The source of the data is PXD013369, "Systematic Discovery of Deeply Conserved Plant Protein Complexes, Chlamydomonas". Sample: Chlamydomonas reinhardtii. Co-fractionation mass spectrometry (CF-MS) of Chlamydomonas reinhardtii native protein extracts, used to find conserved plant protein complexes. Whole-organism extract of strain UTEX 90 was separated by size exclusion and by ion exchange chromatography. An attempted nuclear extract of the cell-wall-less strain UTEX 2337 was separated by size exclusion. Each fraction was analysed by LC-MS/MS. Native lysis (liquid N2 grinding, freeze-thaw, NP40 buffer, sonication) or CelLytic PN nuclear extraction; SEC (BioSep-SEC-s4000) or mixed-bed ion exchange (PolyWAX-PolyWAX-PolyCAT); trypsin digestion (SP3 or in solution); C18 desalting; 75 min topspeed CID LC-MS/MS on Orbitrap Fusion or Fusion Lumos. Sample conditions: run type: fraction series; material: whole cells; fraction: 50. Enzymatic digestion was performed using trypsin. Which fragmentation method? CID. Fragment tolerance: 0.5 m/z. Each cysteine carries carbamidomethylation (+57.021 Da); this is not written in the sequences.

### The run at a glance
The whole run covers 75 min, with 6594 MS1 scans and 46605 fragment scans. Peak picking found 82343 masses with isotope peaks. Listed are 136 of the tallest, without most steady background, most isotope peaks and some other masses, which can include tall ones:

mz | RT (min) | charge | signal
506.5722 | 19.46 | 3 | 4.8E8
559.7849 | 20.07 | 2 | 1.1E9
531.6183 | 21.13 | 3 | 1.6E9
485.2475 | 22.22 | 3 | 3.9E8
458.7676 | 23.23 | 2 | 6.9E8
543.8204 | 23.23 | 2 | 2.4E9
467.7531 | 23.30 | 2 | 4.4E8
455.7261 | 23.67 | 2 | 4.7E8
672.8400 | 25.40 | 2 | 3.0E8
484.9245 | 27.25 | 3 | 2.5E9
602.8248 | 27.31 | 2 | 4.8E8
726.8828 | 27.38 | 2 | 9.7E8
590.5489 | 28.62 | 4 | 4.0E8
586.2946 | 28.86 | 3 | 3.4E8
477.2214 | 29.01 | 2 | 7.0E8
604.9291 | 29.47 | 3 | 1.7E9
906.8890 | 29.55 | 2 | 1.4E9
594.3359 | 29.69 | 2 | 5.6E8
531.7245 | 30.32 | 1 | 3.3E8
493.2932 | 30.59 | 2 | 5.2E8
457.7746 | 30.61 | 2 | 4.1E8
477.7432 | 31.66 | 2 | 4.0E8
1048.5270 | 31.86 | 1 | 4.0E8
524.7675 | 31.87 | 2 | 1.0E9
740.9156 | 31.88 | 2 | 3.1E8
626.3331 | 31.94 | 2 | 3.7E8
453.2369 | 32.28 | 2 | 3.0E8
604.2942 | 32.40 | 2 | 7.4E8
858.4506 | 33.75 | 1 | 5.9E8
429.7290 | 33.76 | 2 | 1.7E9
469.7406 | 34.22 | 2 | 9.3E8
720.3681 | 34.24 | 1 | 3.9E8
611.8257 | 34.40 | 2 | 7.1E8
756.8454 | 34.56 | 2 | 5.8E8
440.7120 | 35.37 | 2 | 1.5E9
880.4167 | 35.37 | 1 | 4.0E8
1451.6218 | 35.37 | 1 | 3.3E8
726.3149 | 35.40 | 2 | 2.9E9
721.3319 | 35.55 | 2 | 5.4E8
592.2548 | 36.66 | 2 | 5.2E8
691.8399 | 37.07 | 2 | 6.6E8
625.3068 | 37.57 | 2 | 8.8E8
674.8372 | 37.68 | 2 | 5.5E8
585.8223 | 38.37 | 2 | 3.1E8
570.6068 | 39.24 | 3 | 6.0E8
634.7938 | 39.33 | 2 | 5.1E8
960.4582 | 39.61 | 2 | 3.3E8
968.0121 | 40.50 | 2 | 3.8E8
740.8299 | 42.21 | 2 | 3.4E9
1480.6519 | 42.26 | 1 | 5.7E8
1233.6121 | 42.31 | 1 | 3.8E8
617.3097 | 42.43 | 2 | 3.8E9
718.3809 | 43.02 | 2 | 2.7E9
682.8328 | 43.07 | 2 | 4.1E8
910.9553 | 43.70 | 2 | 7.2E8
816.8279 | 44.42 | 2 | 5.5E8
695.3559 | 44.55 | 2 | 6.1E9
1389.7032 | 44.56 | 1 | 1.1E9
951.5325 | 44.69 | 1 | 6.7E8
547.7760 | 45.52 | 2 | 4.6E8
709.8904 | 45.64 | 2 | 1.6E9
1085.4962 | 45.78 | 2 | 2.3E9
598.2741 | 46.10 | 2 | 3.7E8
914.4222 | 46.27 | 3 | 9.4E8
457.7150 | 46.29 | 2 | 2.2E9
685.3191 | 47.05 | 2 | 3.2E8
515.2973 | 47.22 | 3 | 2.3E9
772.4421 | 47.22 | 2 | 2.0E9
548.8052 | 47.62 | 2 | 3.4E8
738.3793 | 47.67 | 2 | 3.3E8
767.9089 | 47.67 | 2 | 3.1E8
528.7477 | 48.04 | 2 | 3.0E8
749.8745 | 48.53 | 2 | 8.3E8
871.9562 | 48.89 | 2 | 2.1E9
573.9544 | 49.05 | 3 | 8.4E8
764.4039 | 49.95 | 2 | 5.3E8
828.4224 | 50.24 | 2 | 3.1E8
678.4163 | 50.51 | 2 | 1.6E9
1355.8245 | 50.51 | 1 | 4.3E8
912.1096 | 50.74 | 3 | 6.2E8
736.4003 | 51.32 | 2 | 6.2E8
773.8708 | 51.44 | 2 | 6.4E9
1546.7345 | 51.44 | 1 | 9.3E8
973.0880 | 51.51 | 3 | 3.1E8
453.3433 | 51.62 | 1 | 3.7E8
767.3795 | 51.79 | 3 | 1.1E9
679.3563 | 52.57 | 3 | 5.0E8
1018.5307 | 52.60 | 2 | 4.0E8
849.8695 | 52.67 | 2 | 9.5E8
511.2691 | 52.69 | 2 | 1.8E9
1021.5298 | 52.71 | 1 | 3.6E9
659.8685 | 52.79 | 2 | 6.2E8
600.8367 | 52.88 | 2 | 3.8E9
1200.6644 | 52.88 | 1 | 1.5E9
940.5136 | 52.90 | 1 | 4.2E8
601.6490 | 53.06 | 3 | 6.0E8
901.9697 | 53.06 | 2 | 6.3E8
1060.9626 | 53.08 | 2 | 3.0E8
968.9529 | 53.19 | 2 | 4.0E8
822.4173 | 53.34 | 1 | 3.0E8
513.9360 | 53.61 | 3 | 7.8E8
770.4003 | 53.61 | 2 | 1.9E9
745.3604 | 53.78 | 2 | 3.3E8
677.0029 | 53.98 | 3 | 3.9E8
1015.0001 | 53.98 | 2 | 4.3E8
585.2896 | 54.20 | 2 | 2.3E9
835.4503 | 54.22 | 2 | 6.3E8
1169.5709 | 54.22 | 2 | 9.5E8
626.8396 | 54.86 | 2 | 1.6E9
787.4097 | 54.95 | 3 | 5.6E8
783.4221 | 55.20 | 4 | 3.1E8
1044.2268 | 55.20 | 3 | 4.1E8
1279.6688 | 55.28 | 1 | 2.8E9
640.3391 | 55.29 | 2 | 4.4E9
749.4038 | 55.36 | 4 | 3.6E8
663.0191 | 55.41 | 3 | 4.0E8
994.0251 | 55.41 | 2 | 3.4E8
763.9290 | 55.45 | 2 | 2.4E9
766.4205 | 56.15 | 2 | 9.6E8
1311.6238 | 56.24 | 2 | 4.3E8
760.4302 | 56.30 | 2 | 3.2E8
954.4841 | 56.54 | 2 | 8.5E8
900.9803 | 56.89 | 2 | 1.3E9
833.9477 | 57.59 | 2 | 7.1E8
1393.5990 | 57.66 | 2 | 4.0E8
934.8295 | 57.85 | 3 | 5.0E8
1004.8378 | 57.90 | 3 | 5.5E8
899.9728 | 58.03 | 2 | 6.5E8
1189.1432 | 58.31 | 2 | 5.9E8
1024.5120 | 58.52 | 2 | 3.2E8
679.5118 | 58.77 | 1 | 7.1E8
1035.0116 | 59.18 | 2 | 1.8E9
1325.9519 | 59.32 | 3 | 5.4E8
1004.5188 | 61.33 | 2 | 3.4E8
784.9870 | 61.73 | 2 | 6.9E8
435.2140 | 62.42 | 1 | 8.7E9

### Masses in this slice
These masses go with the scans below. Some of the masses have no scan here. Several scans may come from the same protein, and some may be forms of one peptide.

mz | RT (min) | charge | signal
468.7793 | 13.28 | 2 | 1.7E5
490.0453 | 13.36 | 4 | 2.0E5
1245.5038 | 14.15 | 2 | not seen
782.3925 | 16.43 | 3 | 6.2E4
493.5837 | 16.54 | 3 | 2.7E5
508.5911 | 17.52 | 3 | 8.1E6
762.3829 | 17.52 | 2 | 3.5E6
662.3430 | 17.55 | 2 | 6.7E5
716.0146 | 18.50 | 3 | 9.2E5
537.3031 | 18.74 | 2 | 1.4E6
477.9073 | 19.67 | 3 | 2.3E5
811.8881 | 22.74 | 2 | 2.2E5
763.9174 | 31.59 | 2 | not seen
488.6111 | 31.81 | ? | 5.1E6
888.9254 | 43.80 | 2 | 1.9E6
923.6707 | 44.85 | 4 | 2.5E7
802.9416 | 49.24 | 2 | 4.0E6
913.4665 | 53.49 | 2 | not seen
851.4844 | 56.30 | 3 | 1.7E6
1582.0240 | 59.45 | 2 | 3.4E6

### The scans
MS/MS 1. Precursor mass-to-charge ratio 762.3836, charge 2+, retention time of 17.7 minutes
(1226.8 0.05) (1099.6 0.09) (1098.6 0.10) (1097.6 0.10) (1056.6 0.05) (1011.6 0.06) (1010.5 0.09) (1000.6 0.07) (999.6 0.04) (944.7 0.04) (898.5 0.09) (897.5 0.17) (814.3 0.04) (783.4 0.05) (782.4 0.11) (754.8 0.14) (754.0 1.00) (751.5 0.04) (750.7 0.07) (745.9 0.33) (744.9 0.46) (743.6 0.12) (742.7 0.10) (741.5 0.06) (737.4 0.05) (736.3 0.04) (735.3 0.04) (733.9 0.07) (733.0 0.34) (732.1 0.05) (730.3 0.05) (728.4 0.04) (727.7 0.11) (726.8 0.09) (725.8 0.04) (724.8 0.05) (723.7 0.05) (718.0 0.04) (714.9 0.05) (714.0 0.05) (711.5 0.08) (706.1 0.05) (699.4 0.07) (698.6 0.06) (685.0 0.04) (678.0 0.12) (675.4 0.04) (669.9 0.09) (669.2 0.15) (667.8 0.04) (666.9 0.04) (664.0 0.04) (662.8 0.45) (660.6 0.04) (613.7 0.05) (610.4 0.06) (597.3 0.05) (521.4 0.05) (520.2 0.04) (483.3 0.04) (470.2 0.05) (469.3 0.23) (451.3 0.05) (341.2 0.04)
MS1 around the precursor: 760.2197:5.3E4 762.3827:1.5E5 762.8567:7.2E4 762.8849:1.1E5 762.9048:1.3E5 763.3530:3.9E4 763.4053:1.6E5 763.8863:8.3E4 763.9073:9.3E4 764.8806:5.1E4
Annotation:
- 483.3: y5
- 741.5: y7 +EE
- 999.6: y9 +EE
- 1226.8: y11 +KV
- 662.8: y12++ +P
Sequences that fit:
  EAPKVEEEEAPAPK: 0.90

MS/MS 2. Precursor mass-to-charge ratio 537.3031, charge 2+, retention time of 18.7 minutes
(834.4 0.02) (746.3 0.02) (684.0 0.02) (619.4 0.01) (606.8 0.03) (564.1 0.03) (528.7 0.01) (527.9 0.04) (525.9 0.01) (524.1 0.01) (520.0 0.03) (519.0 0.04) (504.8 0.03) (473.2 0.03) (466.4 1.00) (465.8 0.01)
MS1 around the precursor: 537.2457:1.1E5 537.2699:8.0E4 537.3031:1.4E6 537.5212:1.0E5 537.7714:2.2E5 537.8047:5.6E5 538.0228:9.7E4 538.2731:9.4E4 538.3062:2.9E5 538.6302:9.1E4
Annotation:
- 466.4: y9++
Sequences that fit:
  AAPPPAPEPVK: 0.90

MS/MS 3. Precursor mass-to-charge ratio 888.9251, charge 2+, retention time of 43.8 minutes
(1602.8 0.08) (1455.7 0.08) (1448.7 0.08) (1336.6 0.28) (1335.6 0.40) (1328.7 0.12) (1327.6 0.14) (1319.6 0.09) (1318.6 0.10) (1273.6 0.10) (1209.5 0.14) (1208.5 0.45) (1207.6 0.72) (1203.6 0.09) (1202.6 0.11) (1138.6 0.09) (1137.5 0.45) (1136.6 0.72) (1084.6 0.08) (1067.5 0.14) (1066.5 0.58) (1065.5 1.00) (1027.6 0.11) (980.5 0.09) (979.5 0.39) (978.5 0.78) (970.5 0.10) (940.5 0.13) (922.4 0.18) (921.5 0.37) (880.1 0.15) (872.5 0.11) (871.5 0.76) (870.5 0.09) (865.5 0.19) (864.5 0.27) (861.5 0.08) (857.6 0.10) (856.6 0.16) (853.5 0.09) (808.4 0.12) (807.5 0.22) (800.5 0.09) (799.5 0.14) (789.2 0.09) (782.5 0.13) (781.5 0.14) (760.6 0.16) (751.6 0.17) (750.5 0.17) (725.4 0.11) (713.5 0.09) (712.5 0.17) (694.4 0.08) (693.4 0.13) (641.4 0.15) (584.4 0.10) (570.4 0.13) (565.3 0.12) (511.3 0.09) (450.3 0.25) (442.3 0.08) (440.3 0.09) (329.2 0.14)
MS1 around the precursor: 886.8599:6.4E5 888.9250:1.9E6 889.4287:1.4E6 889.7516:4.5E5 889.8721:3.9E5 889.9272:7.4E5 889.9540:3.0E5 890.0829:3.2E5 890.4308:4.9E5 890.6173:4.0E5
Annotation:
- 450.3: y4
- 565.3: y5 +D
- 693.4: y7 +GA
- 750.5: y8 +G
- 807.5: y9 +G
- 864.5: y10 +G
- 921.5: y11 +G
- 978.5: y12 +G
- 1065.5: y13 +S
- 1136.6: y14 +A
- 1207.6: y15 +A
- 1335.6: y16 +Q
- 1448.7: y17 +L
- 760.6: y18++ +A
- 329.2: b3 +WAA
- 442.3: b4 +L
- 570.4: b5 +Q
- 641.4: b6 +A
- 712.5: b7 +A
- 799.5: b8 +S
- 856.6: b9 +G
- 970.5: b11 +GG
- 1027.6: b12 +G
- 1084.6: b13 +G
- 1327.6: b16 +GAD
- 1455.7: b18 +GA
- 1602.8: b19 +F
- 1318.6: y16-NH3
- 781.5: b8-H2O
- 880.1: precursor-H2O++
- 713.5: b7 M+1
- 800.5: b8 M+1
- 808.4: y9 M+1
- 857.6: b9 M+1
- 865.5: y10 M+1
- 922.4: y11 M+1
- 979.5: y12 M+1
- 1066.5: y13 M+1
- 1137.5: y14 M+1
- 1208.5: y15 M+1
- 1319.6: y16-NH3 M+1
- 1328.7: b16 M+1
- 1336.6: y16 M+1
Sequences that fit:
  WAALQAASGGGGGGADGAFR: 0.99

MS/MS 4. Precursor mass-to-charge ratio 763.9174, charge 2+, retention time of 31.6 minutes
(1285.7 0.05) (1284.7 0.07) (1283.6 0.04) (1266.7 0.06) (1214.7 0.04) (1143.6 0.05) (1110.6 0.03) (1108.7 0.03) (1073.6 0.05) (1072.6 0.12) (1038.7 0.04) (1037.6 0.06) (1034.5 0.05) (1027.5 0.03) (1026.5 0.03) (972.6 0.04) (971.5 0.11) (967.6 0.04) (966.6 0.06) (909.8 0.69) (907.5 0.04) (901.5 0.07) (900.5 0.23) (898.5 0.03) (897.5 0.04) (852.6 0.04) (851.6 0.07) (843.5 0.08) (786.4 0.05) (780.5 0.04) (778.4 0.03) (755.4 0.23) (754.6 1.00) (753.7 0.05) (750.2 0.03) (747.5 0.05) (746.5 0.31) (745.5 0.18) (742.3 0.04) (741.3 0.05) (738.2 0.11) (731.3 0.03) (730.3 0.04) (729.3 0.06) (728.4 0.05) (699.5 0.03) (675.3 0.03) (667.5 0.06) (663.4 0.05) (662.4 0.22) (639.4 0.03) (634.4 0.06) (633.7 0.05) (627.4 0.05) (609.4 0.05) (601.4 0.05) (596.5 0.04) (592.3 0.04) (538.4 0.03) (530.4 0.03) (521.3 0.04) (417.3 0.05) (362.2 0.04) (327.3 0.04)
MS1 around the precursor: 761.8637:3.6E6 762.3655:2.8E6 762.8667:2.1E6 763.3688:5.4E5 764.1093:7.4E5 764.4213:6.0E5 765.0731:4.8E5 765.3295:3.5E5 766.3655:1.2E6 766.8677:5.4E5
Annotation:
- 417.3: y5
- 530.4: y6 +L
- 601.4: y7 +A
- 729.3: y9 +GA
- 786.4: y10 +G
- 843.5: y11 +G
- 900.5: y12 +G
- 971.5: y13 +A
- 1072.6: y14 +T
- 1143.6: y15 +A
- 1214.7: y16 +A
- 627.4: b7
- 741.3: b9 +GG
- 1110.6: b14
- 1266.7: b16 +GV
- 538.4: b6-H2O
- 609.4: b7-H2O
- 667.5: b8-NH3
- 754.6: precursor-H2O++
- 901.5: y12 M+1
- 972.6: y13 M+1
- 1073.6: y14 M+1
Sequences that fit:
  QLAAATAGGGGAALGVGGK: 0.99

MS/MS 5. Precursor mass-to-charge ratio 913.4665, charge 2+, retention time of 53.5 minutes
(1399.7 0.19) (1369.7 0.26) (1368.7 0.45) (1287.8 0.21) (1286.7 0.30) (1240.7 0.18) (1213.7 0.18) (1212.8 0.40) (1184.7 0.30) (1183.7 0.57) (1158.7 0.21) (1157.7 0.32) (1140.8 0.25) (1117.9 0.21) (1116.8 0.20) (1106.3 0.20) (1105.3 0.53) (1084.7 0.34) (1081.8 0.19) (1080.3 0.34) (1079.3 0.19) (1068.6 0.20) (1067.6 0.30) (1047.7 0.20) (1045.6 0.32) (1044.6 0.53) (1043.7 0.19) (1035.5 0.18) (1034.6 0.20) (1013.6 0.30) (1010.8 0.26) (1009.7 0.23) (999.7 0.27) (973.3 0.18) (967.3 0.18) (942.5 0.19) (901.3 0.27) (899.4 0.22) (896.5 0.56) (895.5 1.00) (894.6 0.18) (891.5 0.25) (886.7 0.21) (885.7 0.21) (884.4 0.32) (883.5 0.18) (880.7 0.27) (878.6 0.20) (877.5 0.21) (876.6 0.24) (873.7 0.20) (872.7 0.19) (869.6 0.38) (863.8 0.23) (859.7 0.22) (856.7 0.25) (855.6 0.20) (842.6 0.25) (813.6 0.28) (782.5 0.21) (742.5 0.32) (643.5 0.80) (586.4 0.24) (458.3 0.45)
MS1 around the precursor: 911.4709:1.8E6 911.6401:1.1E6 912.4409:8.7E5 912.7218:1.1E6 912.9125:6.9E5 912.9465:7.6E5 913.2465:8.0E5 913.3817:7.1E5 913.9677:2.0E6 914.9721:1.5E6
Annotation:
- 458.3: y3 +PWR
- 586.4: y4 +Q
- 643.5: y5 +G
- 742.5: y6 +V
- 813.6: y7 +A
- 884.4: y8 +A
- 1044.6: y9 +C
- 1157.7: y10 +L
- 1286.7: y11 +E
- 1399.7: y12 +L
- 782.5: b7
- 942.5: b8 +C
- 1013.6: b9 +A
- 1084.7: b10 +A
- 1183.7: b11 +V
- 1240.7: b12 +G
- 1368.7: b13 +Q
- 1045.6: y9 M+1
- 1158.7: y10 M+1
- 1184.7: b11 M+1
- 1287.8: y11 M+1
- 1369.7: b13 M+1
Sequences that fit:
  TPEVLELCAAVGQPWR: 0.99

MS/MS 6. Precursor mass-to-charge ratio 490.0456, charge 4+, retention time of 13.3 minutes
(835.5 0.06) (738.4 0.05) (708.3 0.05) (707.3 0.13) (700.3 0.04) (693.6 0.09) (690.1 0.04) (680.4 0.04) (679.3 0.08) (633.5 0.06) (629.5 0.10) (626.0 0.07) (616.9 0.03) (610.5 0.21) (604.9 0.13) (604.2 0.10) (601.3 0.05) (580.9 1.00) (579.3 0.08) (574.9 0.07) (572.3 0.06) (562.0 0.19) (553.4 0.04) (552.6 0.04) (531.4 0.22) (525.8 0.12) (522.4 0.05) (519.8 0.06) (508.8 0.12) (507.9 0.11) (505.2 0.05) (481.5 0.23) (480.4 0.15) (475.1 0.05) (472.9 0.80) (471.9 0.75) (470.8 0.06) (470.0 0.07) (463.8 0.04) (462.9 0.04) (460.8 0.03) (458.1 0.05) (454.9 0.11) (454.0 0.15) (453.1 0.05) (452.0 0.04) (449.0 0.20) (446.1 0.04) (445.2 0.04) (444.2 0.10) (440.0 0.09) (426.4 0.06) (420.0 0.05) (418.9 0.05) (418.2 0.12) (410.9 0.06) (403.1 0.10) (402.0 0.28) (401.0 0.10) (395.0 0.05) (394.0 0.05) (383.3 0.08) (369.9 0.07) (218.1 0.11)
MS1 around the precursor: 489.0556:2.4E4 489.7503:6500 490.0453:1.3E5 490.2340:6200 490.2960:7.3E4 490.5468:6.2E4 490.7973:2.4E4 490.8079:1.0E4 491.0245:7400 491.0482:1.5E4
Annotation:
- 218.1: y2 +AK
- 444.2: y4 +PE
- 572.3: y5 +K
- 700.3: y6 +K
- 449.0: y8++ +PV
- 562.0: y10++ +PE
- 626.0: y11++ +K
- 690.1: y12++ +K
- 525.8: y14+++ +PV
- 383.3: b3 +RPE
- 480.4: b4 +P
- 579.3: b5 +V
- 707.3: b6 +K
- 835.5: b7 +K
- 418.2: b7++
- 531.4: b9++ +PE
- 629.5: b11++ +PV
- 693.6: b12++ +K
- 580.9: b15+++ +KPE
- 445.2: y4 M+1
- 708.3: b6 M+1
Sequences that fit:
  RPEPVKKPEPVKKPEAK: 0.99

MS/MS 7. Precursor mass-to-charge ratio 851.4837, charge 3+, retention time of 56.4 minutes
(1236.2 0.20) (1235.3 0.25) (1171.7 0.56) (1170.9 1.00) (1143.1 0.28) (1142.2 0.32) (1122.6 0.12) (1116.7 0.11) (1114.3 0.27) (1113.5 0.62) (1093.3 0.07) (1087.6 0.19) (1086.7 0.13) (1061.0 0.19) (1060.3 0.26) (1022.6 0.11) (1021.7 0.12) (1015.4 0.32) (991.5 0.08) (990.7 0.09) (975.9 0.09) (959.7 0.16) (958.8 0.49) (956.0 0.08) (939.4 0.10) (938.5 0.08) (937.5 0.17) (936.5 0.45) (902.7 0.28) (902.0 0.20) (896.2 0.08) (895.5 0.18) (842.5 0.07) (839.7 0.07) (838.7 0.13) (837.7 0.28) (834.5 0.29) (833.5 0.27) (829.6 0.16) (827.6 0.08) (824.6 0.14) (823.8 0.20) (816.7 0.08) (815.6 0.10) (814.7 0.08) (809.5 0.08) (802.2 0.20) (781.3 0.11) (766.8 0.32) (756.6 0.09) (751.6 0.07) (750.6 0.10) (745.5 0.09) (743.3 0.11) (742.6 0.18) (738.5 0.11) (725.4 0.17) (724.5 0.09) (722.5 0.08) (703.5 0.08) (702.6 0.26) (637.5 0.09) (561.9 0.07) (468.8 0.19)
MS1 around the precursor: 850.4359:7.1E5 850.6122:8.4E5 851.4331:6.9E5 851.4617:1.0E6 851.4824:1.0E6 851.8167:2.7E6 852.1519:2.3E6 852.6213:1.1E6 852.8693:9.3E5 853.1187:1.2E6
Annotation:
- 936.5: y9
- 702.6: y13++
- 766.8: y14++ +K
- 802.2: y15++ +A
- 837.7: y16++ +A
- 902.0: y17++ +E
- 958.8: y18++ +L
- 1015.4: y19++ +L
- 1113.5: y21++ +PV
- 1170.9: y22++ +D
- 637.5: b6
- 750.6: b7 +L
- 1021.7: b10 +EAA
- 937.5: y9 M+1
Sequences that fit:
  LVDPVLLEAAKPQELSNALYALGK: 0.90

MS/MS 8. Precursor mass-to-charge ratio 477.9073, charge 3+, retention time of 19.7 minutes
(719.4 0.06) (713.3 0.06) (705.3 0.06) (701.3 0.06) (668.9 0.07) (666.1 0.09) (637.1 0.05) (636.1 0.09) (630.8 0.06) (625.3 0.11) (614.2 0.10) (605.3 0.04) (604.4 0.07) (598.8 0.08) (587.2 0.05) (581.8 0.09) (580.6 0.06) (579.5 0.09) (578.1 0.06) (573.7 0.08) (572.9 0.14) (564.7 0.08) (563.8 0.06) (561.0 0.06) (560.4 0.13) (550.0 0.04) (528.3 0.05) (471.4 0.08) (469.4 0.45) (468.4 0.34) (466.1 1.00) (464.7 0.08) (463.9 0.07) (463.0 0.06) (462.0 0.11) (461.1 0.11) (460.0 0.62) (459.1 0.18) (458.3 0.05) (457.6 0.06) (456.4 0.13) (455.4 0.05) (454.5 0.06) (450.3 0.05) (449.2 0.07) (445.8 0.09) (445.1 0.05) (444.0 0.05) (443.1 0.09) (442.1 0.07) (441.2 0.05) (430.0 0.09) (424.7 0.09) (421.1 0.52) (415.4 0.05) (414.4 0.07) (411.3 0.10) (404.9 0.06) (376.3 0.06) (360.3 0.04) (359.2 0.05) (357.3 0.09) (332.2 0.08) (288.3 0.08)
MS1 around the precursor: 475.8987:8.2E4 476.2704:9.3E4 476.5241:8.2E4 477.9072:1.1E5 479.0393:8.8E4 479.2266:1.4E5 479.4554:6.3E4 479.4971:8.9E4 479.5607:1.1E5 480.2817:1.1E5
Annotation:
- 288.3: y2 +LR
- 460.0: y4 +TA
- 604.4: y6 +GS
- 719.4: y7 +D
- 614.2: b6
- 713.3: b7 +V
- 357.3: b7++
- 572.9: b12++
- 443.1: b9++ or y4-NH3
- 461.1: y4 M+1
Sequences that fit:
  KDDPSAVDGSTALR: 0.99

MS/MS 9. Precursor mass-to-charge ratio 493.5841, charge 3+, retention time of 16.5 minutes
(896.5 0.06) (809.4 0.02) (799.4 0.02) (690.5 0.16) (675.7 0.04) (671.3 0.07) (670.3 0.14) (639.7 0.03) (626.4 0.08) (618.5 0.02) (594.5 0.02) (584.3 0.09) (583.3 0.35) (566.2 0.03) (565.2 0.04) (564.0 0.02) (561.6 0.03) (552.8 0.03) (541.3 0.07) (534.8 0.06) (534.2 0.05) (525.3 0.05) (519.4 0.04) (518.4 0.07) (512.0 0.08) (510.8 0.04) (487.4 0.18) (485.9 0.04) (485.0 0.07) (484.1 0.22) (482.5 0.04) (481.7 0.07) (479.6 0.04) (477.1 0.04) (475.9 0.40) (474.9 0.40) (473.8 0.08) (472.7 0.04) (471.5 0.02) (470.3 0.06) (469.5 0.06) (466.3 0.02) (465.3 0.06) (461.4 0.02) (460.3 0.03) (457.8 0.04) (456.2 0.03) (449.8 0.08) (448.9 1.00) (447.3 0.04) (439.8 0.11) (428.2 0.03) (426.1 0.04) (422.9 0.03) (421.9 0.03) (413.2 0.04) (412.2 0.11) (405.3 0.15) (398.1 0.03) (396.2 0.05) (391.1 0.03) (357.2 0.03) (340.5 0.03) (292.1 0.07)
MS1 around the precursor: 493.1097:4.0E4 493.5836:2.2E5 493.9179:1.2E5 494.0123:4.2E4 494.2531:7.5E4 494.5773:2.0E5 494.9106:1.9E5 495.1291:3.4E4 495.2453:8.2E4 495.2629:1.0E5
Annotation:
- 412.2: y4
- 541.3: y5 +E
- 670.3: y6 +E
- 799.4: y7 +E
- 896.5: y8 +P
- 448.9: y8++
- 690.5: y12++
- 357.2: b3 +VKE
- 583.3: b5 +PE
- 809.4: b7 +PE
- 405.3: b7++
- 439.8: y8-H2O++
- 413.2: y4 M+1
- 584.3: b5 M+1
- 671.3: y6 M+1
Sequences that fit:
  VKEPEPEEEPAPK: 0.99

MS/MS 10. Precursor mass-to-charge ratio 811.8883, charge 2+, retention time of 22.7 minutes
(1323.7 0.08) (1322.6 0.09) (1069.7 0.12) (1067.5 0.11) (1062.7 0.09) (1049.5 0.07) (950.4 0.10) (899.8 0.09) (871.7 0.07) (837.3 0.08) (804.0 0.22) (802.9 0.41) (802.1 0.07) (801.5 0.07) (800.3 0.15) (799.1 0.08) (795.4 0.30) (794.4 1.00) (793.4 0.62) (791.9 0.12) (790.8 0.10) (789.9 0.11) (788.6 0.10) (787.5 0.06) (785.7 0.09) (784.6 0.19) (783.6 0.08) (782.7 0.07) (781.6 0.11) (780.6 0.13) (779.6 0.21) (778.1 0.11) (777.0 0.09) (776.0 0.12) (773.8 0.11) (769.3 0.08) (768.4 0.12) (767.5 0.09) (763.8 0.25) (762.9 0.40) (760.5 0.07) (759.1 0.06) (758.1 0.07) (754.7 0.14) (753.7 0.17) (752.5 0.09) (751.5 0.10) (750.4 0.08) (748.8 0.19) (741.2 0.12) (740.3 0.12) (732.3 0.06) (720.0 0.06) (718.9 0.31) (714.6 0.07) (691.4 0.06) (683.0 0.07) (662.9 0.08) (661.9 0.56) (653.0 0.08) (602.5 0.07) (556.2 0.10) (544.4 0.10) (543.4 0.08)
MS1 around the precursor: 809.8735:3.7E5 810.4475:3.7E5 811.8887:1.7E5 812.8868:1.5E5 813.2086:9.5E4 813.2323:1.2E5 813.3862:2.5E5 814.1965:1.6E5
Annotation:
- 1067.5: y10
- 1322.6: y13 +PGT
- 661.9: y13++
- 718.9: y14++ +N
- 556.2: b6
- 1049.5: y10-H2O
- 800.3: b8-NH3
- 802.9: precursor-H2O++
- 801.5: b8-NH3 M+1
- 1323.7: y13 M+1
Sequences that fit:
  VSNPGTTCSTLAAESK: 0.60

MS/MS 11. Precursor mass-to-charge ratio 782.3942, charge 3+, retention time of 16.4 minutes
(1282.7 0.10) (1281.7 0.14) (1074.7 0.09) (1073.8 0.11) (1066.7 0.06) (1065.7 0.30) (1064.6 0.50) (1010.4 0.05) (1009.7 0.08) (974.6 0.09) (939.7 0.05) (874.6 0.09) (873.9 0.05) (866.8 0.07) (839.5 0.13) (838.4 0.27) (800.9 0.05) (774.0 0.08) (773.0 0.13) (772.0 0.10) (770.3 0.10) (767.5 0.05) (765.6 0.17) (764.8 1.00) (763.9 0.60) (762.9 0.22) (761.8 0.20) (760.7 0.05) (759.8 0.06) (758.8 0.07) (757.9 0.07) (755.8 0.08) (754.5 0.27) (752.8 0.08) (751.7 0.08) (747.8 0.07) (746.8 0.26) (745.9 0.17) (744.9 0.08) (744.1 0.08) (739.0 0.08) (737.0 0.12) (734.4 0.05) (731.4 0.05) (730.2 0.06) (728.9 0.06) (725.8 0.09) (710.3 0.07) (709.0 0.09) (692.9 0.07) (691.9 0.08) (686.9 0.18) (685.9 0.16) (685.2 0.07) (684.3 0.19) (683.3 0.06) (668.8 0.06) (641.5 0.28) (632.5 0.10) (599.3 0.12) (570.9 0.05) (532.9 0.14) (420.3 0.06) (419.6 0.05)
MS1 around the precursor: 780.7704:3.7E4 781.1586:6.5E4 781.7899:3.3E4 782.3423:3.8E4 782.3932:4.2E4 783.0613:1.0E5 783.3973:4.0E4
Annotation:
- 838.4: y8
- 1064.6: y10 +PE
- 761.8: y14++
- 873.9: y16++ +PK
- 1009.7: y19++ +AAE
- 1073.8: y20++ +Q
- 599.3: b6
- 1281.7: b12
- 641.5: b12++
- 754.5: b14++ +PE
- 532.9: y10++ or b10-H2O++
- 632.5: y12++ or b12-H2O++
- 839.5: y8 M+1
- 1065.7: y10 M+1
- 1282.7: b12 M+1
Sequences that fit:
  AKQAAEPKEEAQPEPEEAPAPK: 0.90

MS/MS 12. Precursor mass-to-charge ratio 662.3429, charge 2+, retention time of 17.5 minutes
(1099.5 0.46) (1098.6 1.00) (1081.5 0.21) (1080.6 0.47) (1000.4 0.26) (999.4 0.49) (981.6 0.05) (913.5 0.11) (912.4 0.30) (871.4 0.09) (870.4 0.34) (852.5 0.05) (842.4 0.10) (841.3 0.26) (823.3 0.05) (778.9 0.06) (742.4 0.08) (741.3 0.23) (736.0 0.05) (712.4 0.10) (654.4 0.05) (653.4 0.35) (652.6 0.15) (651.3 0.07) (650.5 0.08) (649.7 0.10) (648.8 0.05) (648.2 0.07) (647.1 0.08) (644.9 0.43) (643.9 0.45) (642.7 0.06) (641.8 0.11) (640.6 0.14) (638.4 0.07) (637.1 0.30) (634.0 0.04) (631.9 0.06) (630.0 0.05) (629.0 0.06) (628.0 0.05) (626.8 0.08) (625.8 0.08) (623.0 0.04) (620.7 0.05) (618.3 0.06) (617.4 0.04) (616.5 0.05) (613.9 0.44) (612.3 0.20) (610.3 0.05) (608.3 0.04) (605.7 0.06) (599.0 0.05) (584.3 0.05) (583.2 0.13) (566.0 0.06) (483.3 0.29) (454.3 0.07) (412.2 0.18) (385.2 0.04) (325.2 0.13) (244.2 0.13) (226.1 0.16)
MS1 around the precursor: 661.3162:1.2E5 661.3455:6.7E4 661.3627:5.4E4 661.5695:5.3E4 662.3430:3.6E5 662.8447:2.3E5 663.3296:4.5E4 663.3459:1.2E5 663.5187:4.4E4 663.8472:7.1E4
Relative to scan 1, the neutral mass is about 200.08 Da lighter. The two peak together, so the shorter may have broken off the longer in the ion source. Recurring here: scan 1's y5, y7 and y9.
Annotation:
- 244.2: y2 +PK
- 412.2: y4 +PA
- 483.3: y5 +A
- 612.3: y6 +E
- 741.3: y7 +E
- 870.4: y8 +E
- 999.4: y9 +E
- 1098.6: y10 +V
- 613.9: y11++ +K
- 226.1: b2 +PK
- 325.2: b3 +V
- 454.3: b4 +E
- 583.2: b5 +E
- 712.4: b6 +E
- 841.3: b7 +E
- 912.4: b8 +A
- 1080.6: b10 +PA
- 852.5: y8-H2O
- 823.3: b7-H2O
- 653.4: precursor-H2O++
- 584.3: b5 M+1
- 742.4: y7 M+1
- 842.4: b7 M+1
- 871.4: y8 M+1
- 913.5: b8 M+1
- 1000.4: y9 M+1
- 1099.5: y10 M+1
Sequences that fit:
  PKVEEEEAPAPK: 0.99

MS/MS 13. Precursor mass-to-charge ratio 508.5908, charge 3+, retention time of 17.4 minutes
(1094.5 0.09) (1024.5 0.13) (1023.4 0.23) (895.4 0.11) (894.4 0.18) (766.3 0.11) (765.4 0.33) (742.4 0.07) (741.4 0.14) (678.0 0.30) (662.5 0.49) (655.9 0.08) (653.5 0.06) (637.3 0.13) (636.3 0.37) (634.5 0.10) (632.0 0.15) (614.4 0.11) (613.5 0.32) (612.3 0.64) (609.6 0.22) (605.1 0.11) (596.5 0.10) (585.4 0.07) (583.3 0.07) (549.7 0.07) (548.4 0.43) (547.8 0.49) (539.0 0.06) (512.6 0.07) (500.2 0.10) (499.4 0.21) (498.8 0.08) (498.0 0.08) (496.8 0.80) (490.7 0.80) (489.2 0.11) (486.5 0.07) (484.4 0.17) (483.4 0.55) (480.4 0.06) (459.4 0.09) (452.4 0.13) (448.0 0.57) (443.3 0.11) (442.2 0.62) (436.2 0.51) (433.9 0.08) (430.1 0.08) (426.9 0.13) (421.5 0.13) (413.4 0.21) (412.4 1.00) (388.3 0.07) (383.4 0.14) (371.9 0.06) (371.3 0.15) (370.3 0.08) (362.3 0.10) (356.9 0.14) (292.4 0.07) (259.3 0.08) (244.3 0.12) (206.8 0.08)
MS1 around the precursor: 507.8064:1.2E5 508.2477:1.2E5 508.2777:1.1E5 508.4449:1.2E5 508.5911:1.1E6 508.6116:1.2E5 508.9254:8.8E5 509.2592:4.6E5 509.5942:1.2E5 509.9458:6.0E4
Same neutral mass as scan 1, at another charge and at about the same time. Shared peaks include that scan's y5, y7 and y12++.
Annotation:
- 244.3: y2 +PK
- 412.4: y4 +PA
- 206.8: y4++
- 483.4: y5 +A
- 612.3: y6 +E
- 741.4: y7 +E
- 371.3: y7++
- 436.2: y8++ +E
- 549.7: y10++ +VE
- 662.5: y12++ +PK
- 442.2: y12+++
- 362.3: y7-H2O++
- 426.9: y8-H2O++
- 653.5: y12-H2O++
- 636.3: b6-H2O
- 383.4: b7-H2O++
- 894.4: b8-H2O
- 448.0: b8-H2O++
- 1023.4: b9-H2O
- 1094.5: b10-H2O
- 547.8: b10-H2O++
- 596.5: b11-H2O++
- 632.0: b12-H2O++
- 605.1: y11-H2O++ or b11++
- 413.4: y4 M+1
- 484.4: y5 M+1
- 613.5: y6 M+1
- 637.3: b6-H2O M+1
- 742.4: y7 M+1
- 895.4: b8-H2O M+1
- 1024.5: b9-H2O M+1
Sequences that fit:
  EAPKVEEEEAPAPK: 0.99

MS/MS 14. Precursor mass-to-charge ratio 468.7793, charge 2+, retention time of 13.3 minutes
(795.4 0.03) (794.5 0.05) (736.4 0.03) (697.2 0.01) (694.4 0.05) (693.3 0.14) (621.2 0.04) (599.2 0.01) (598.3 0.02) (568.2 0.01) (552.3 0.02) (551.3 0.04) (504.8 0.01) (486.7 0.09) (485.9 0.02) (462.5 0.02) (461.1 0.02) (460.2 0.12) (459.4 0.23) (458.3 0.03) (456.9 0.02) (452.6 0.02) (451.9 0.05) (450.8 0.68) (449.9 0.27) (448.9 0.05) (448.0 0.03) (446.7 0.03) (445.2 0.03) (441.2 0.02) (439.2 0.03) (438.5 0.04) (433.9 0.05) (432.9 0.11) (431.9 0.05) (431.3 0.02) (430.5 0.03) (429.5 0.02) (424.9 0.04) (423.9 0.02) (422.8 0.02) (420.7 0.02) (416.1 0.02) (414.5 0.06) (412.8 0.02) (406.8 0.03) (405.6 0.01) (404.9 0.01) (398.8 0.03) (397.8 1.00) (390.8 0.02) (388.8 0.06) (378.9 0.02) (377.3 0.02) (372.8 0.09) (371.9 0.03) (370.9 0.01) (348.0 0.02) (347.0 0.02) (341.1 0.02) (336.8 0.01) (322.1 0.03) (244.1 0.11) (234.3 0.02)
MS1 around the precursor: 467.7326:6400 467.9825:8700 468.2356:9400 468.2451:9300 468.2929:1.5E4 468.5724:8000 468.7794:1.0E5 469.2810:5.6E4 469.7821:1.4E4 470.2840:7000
Annotation:
- 244.1: y2 +PK
- 598.3: y5 +KPE
- 794.5: y7 +PV
- 397.8: y7++
- 693.3: b7
- 459.4: precursor-H2O++
- 694.4: b7 M+1
- 795.4: y7 M+1
Sequences that fit:
  AAPVKPEPK: 0.99

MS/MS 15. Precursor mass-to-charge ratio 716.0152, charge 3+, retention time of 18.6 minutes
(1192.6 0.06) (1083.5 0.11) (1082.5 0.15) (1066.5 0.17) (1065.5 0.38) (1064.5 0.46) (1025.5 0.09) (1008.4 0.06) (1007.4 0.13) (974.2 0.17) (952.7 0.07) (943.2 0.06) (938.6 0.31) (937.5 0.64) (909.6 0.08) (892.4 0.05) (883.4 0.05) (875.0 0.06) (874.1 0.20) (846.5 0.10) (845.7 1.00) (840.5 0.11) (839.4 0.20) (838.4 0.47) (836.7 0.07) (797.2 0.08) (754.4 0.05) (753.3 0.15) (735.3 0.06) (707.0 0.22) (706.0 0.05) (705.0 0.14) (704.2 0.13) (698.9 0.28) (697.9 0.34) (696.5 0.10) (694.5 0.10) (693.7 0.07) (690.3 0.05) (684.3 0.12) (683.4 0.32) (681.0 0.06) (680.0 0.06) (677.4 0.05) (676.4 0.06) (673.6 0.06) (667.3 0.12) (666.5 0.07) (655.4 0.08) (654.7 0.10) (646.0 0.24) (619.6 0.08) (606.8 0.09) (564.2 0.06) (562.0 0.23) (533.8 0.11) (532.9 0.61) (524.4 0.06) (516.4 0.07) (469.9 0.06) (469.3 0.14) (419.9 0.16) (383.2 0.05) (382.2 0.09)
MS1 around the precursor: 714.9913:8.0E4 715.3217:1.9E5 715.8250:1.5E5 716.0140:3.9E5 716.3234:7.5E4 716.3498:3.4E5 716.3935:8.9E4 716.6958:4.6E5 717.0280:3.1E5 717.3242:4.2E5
Against scan 11, the neutral mass is about 199.14 Da lighter. Recurring here: that scan's y8, y10 and y16++. Moved by the same mass, divided by the ion's charge: scan 11's b12 to 1082.5 (b10 here), b14++ to 654.7 (b12++ here), y20++ to 974.2 (y18++ here).
Annotation:
- 838.4: y8
- 419.9: y8++
- 1064.5: y10 +PE
- 532.9: y10++
- 1192.6: y11 +Q
- 874.1: y16++
- 974.2: y18++ +AE
- 883.4: b8
- 1082.5: b10 +AQ
- 654.7: b12++ +PE
- 382.2: b4-H2O
- 937.5: b9-NH3
- 646.0: b12-H2O++
- 694.5: b13-H2O++
- 839.4: y8 M+1
- 1065.5: y10 M+1
- 1083.5: b10 M+1
Sequences that fit:
  QAAEPKEEAQPEPEEAPAPK: 0.90

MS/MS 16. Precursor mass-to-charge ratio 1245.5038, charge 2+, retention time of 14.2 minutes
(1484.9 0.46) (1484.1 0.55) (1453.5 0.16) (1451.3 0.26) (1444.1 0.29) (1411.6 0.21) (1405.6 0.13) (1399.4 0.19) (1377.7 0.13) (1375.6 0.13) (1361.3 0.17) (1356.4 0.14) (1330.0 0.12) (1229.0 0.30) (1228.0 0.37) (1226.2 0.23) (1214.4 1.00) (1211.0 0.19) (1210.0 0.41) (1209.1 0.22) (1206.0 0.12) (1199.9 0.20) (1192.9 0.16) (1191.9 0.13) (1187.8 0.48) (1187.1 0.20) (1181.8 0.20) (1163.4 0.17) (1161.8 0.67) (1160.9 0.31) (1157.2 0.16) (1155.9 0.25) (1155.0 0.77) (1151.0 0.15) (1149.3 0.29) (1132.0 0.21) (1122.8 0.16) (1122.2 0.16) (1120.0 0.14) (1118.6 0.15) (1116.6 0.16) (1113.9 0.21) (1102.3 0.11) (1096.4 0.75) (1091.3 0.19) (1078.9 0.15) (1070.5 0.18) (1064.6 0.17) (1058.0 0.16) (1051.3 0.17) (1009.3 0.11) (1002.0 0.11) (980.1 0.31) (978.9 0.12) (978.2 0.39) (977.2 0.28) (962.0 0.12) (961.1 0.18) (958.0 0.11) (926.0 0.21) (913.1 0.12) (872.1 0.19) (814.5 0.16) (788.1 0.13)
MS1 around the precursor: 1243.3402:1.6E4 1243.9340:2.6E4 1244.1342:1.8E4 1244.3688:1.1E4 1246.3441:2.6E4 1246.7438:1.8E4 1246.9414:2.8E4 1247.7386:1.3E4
Annotation: none
Sequences that fit: none found

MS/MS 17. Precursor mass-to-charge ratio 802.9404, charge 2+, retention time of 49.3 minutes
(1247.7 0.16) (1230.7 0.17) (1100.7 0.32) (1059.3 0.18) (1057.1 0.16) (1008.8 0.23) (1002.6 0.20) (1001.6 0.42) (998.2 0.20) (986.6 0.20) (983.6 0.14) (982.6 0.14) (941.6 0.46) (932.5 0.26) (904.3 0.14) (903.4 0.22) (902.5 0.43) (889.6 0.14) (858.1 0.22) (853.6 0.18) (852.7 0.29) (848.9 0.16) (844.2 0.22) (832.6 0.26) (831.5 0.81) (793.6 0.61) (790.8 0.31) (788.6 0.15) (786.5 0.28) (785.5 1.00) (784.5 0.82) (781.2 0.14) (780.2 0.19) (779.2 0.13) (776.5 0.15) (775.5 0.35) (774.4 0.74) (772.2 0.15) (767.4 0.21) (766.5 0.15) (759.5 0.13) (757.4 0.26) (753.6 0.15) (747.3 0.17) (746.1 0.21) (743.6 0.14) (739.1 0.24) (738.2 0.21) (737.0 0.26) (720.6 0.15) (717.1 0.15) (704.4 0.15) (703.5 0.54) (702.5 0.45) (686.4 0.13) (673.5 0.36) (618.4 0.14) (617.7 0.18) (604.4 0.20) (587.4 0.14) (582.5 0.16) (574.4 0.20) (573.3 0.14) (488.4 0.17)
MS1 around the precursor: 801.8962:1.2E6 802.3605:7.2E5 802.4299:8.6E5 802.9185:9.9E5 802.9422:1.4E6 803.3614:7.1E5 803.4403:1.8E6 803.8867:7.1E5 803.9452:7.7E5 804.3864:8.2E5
Annotation:
- 488.4: y4
- 673.5: y6 +GQ
- 831.5: y8 +GT
- 902.5: y9 +A
- 1001.6: y10 +V
- 1100.7: y11 +V
- 1247.7: y12 +F
- 604.4: b6
- 703.5: b7 +V
- 932.5: b10 +AGT
- 1230.7: b13 +GQL
- 587.4: b6-NH3
- 686.4: b7-NH3
- 757.4: b8-NH3 or y7-NH3
- 774.4: b8 or y7
- 793.6: precursor-H2O++
- 704.4: b7 M+1
- 832.6: y8 M+1
- 903.4: y9 M+1
- 1002.6: y10 M+1
Sequences that fit:
  GSNVFVVAGTGQLSIR: 0.99

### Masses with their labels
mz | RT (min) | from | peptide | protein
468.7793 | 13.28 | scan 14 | AAPVKPEPK | Uncharacterized protein (A0A2K3E0L8)
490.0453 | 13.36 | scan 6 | RPEPVKKPEPVKKPEAK | Uncharacterized protein (A0A2K3E0L8)
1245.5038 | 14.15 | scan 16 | no label | -
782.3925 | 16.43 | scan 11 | AKQAAEPKEEAQPEPEEAPAPK | Uncharacterized protein (A0A2K3E0L8)
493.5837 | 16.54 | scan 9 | VKEPEPEEEPAPK | Uncharacterized protein (A0A2K3E0L8)
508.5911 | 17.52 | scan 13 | EAPKVEEEEAPAPK | Uncharacterized protein (A0A2K3E0L8)
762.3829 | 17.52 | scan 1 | EAPKVEEEEAPAPK | Uncharacterized protein (A0A2K3E0L8)
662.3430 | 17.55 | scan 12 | PKVEEEEAPAPK | Uncharacterized protein (A0A2K3E0L8)
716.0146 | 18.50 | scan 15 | QAAEPKEEAQPEPEEAPAPK | Uncharacterized protein (A0A2K3E0L8)
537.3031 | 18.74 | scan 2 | AAPPPAPEPVK | Uncharacterized protein (A0A2K3E0L8)
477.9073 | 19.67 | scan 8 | KDDPSAVDGSTALR | RAP domain-containing protein (A0A2K3CND6)
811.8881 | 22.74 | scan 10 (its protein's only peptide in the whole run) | VSNPGTTCSTLAAESK (uncertain) | LysM domain-containing protein (A0A2K3DUS5), if the peptide is right (rests on one peptide)
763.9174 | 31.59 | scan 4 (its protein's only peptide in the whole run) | QLAAATAGGGGAALGVGGK | PHD-type domain-containing protein (A0A2K3D1W7) (rests on one peptide)
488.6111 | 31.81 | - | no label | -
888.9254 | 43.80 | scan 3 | WAALQAASGGGGGGADGAFR | Nuclear pore complex protein (A0A2K3D9H2)
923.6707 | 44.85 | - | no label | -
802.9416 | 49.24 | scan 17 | GSNVFVVAGTGQLSIR | Uncharacterized protein (A0A2K3E0L8)
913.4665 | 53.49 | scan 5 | TPEVLELCAAVGQPWR | Nuclear pore complex protein (A0A2K3D9H2)
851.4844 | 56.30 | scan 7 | LVDPVLLEAAKPQELSNALYALGK | RAP domain-containing protein (A0A2K3CND6)
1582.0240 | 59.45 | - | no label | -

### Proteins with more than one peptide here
- Scans 1, 2, 6, 9, 11, 12, 13, 14, 15 and 17: 9 peptides of Uncharacterized protein (CHLRE_02g081250v5, A0A2K3E0L8). These scans cover residues 80-95, 363-384, 583-596, 611-623, 651-661 and 670-695 of its 763 residues.
- Scans 3 and 5: 2 peptides of Nuclear pore complex protein (CHLRE_10g425675v5, A0A2K3D9H2). These scans cover residues 231-246 and 298-317 of its 381 residues.
- Scans 7 and 8: 2 peptides of RAP domain-containing protein (CHLRE_19g750497v5, A0A2K3CND6). These scans cover residues 328-351 and 840-853 of its 1179 residues.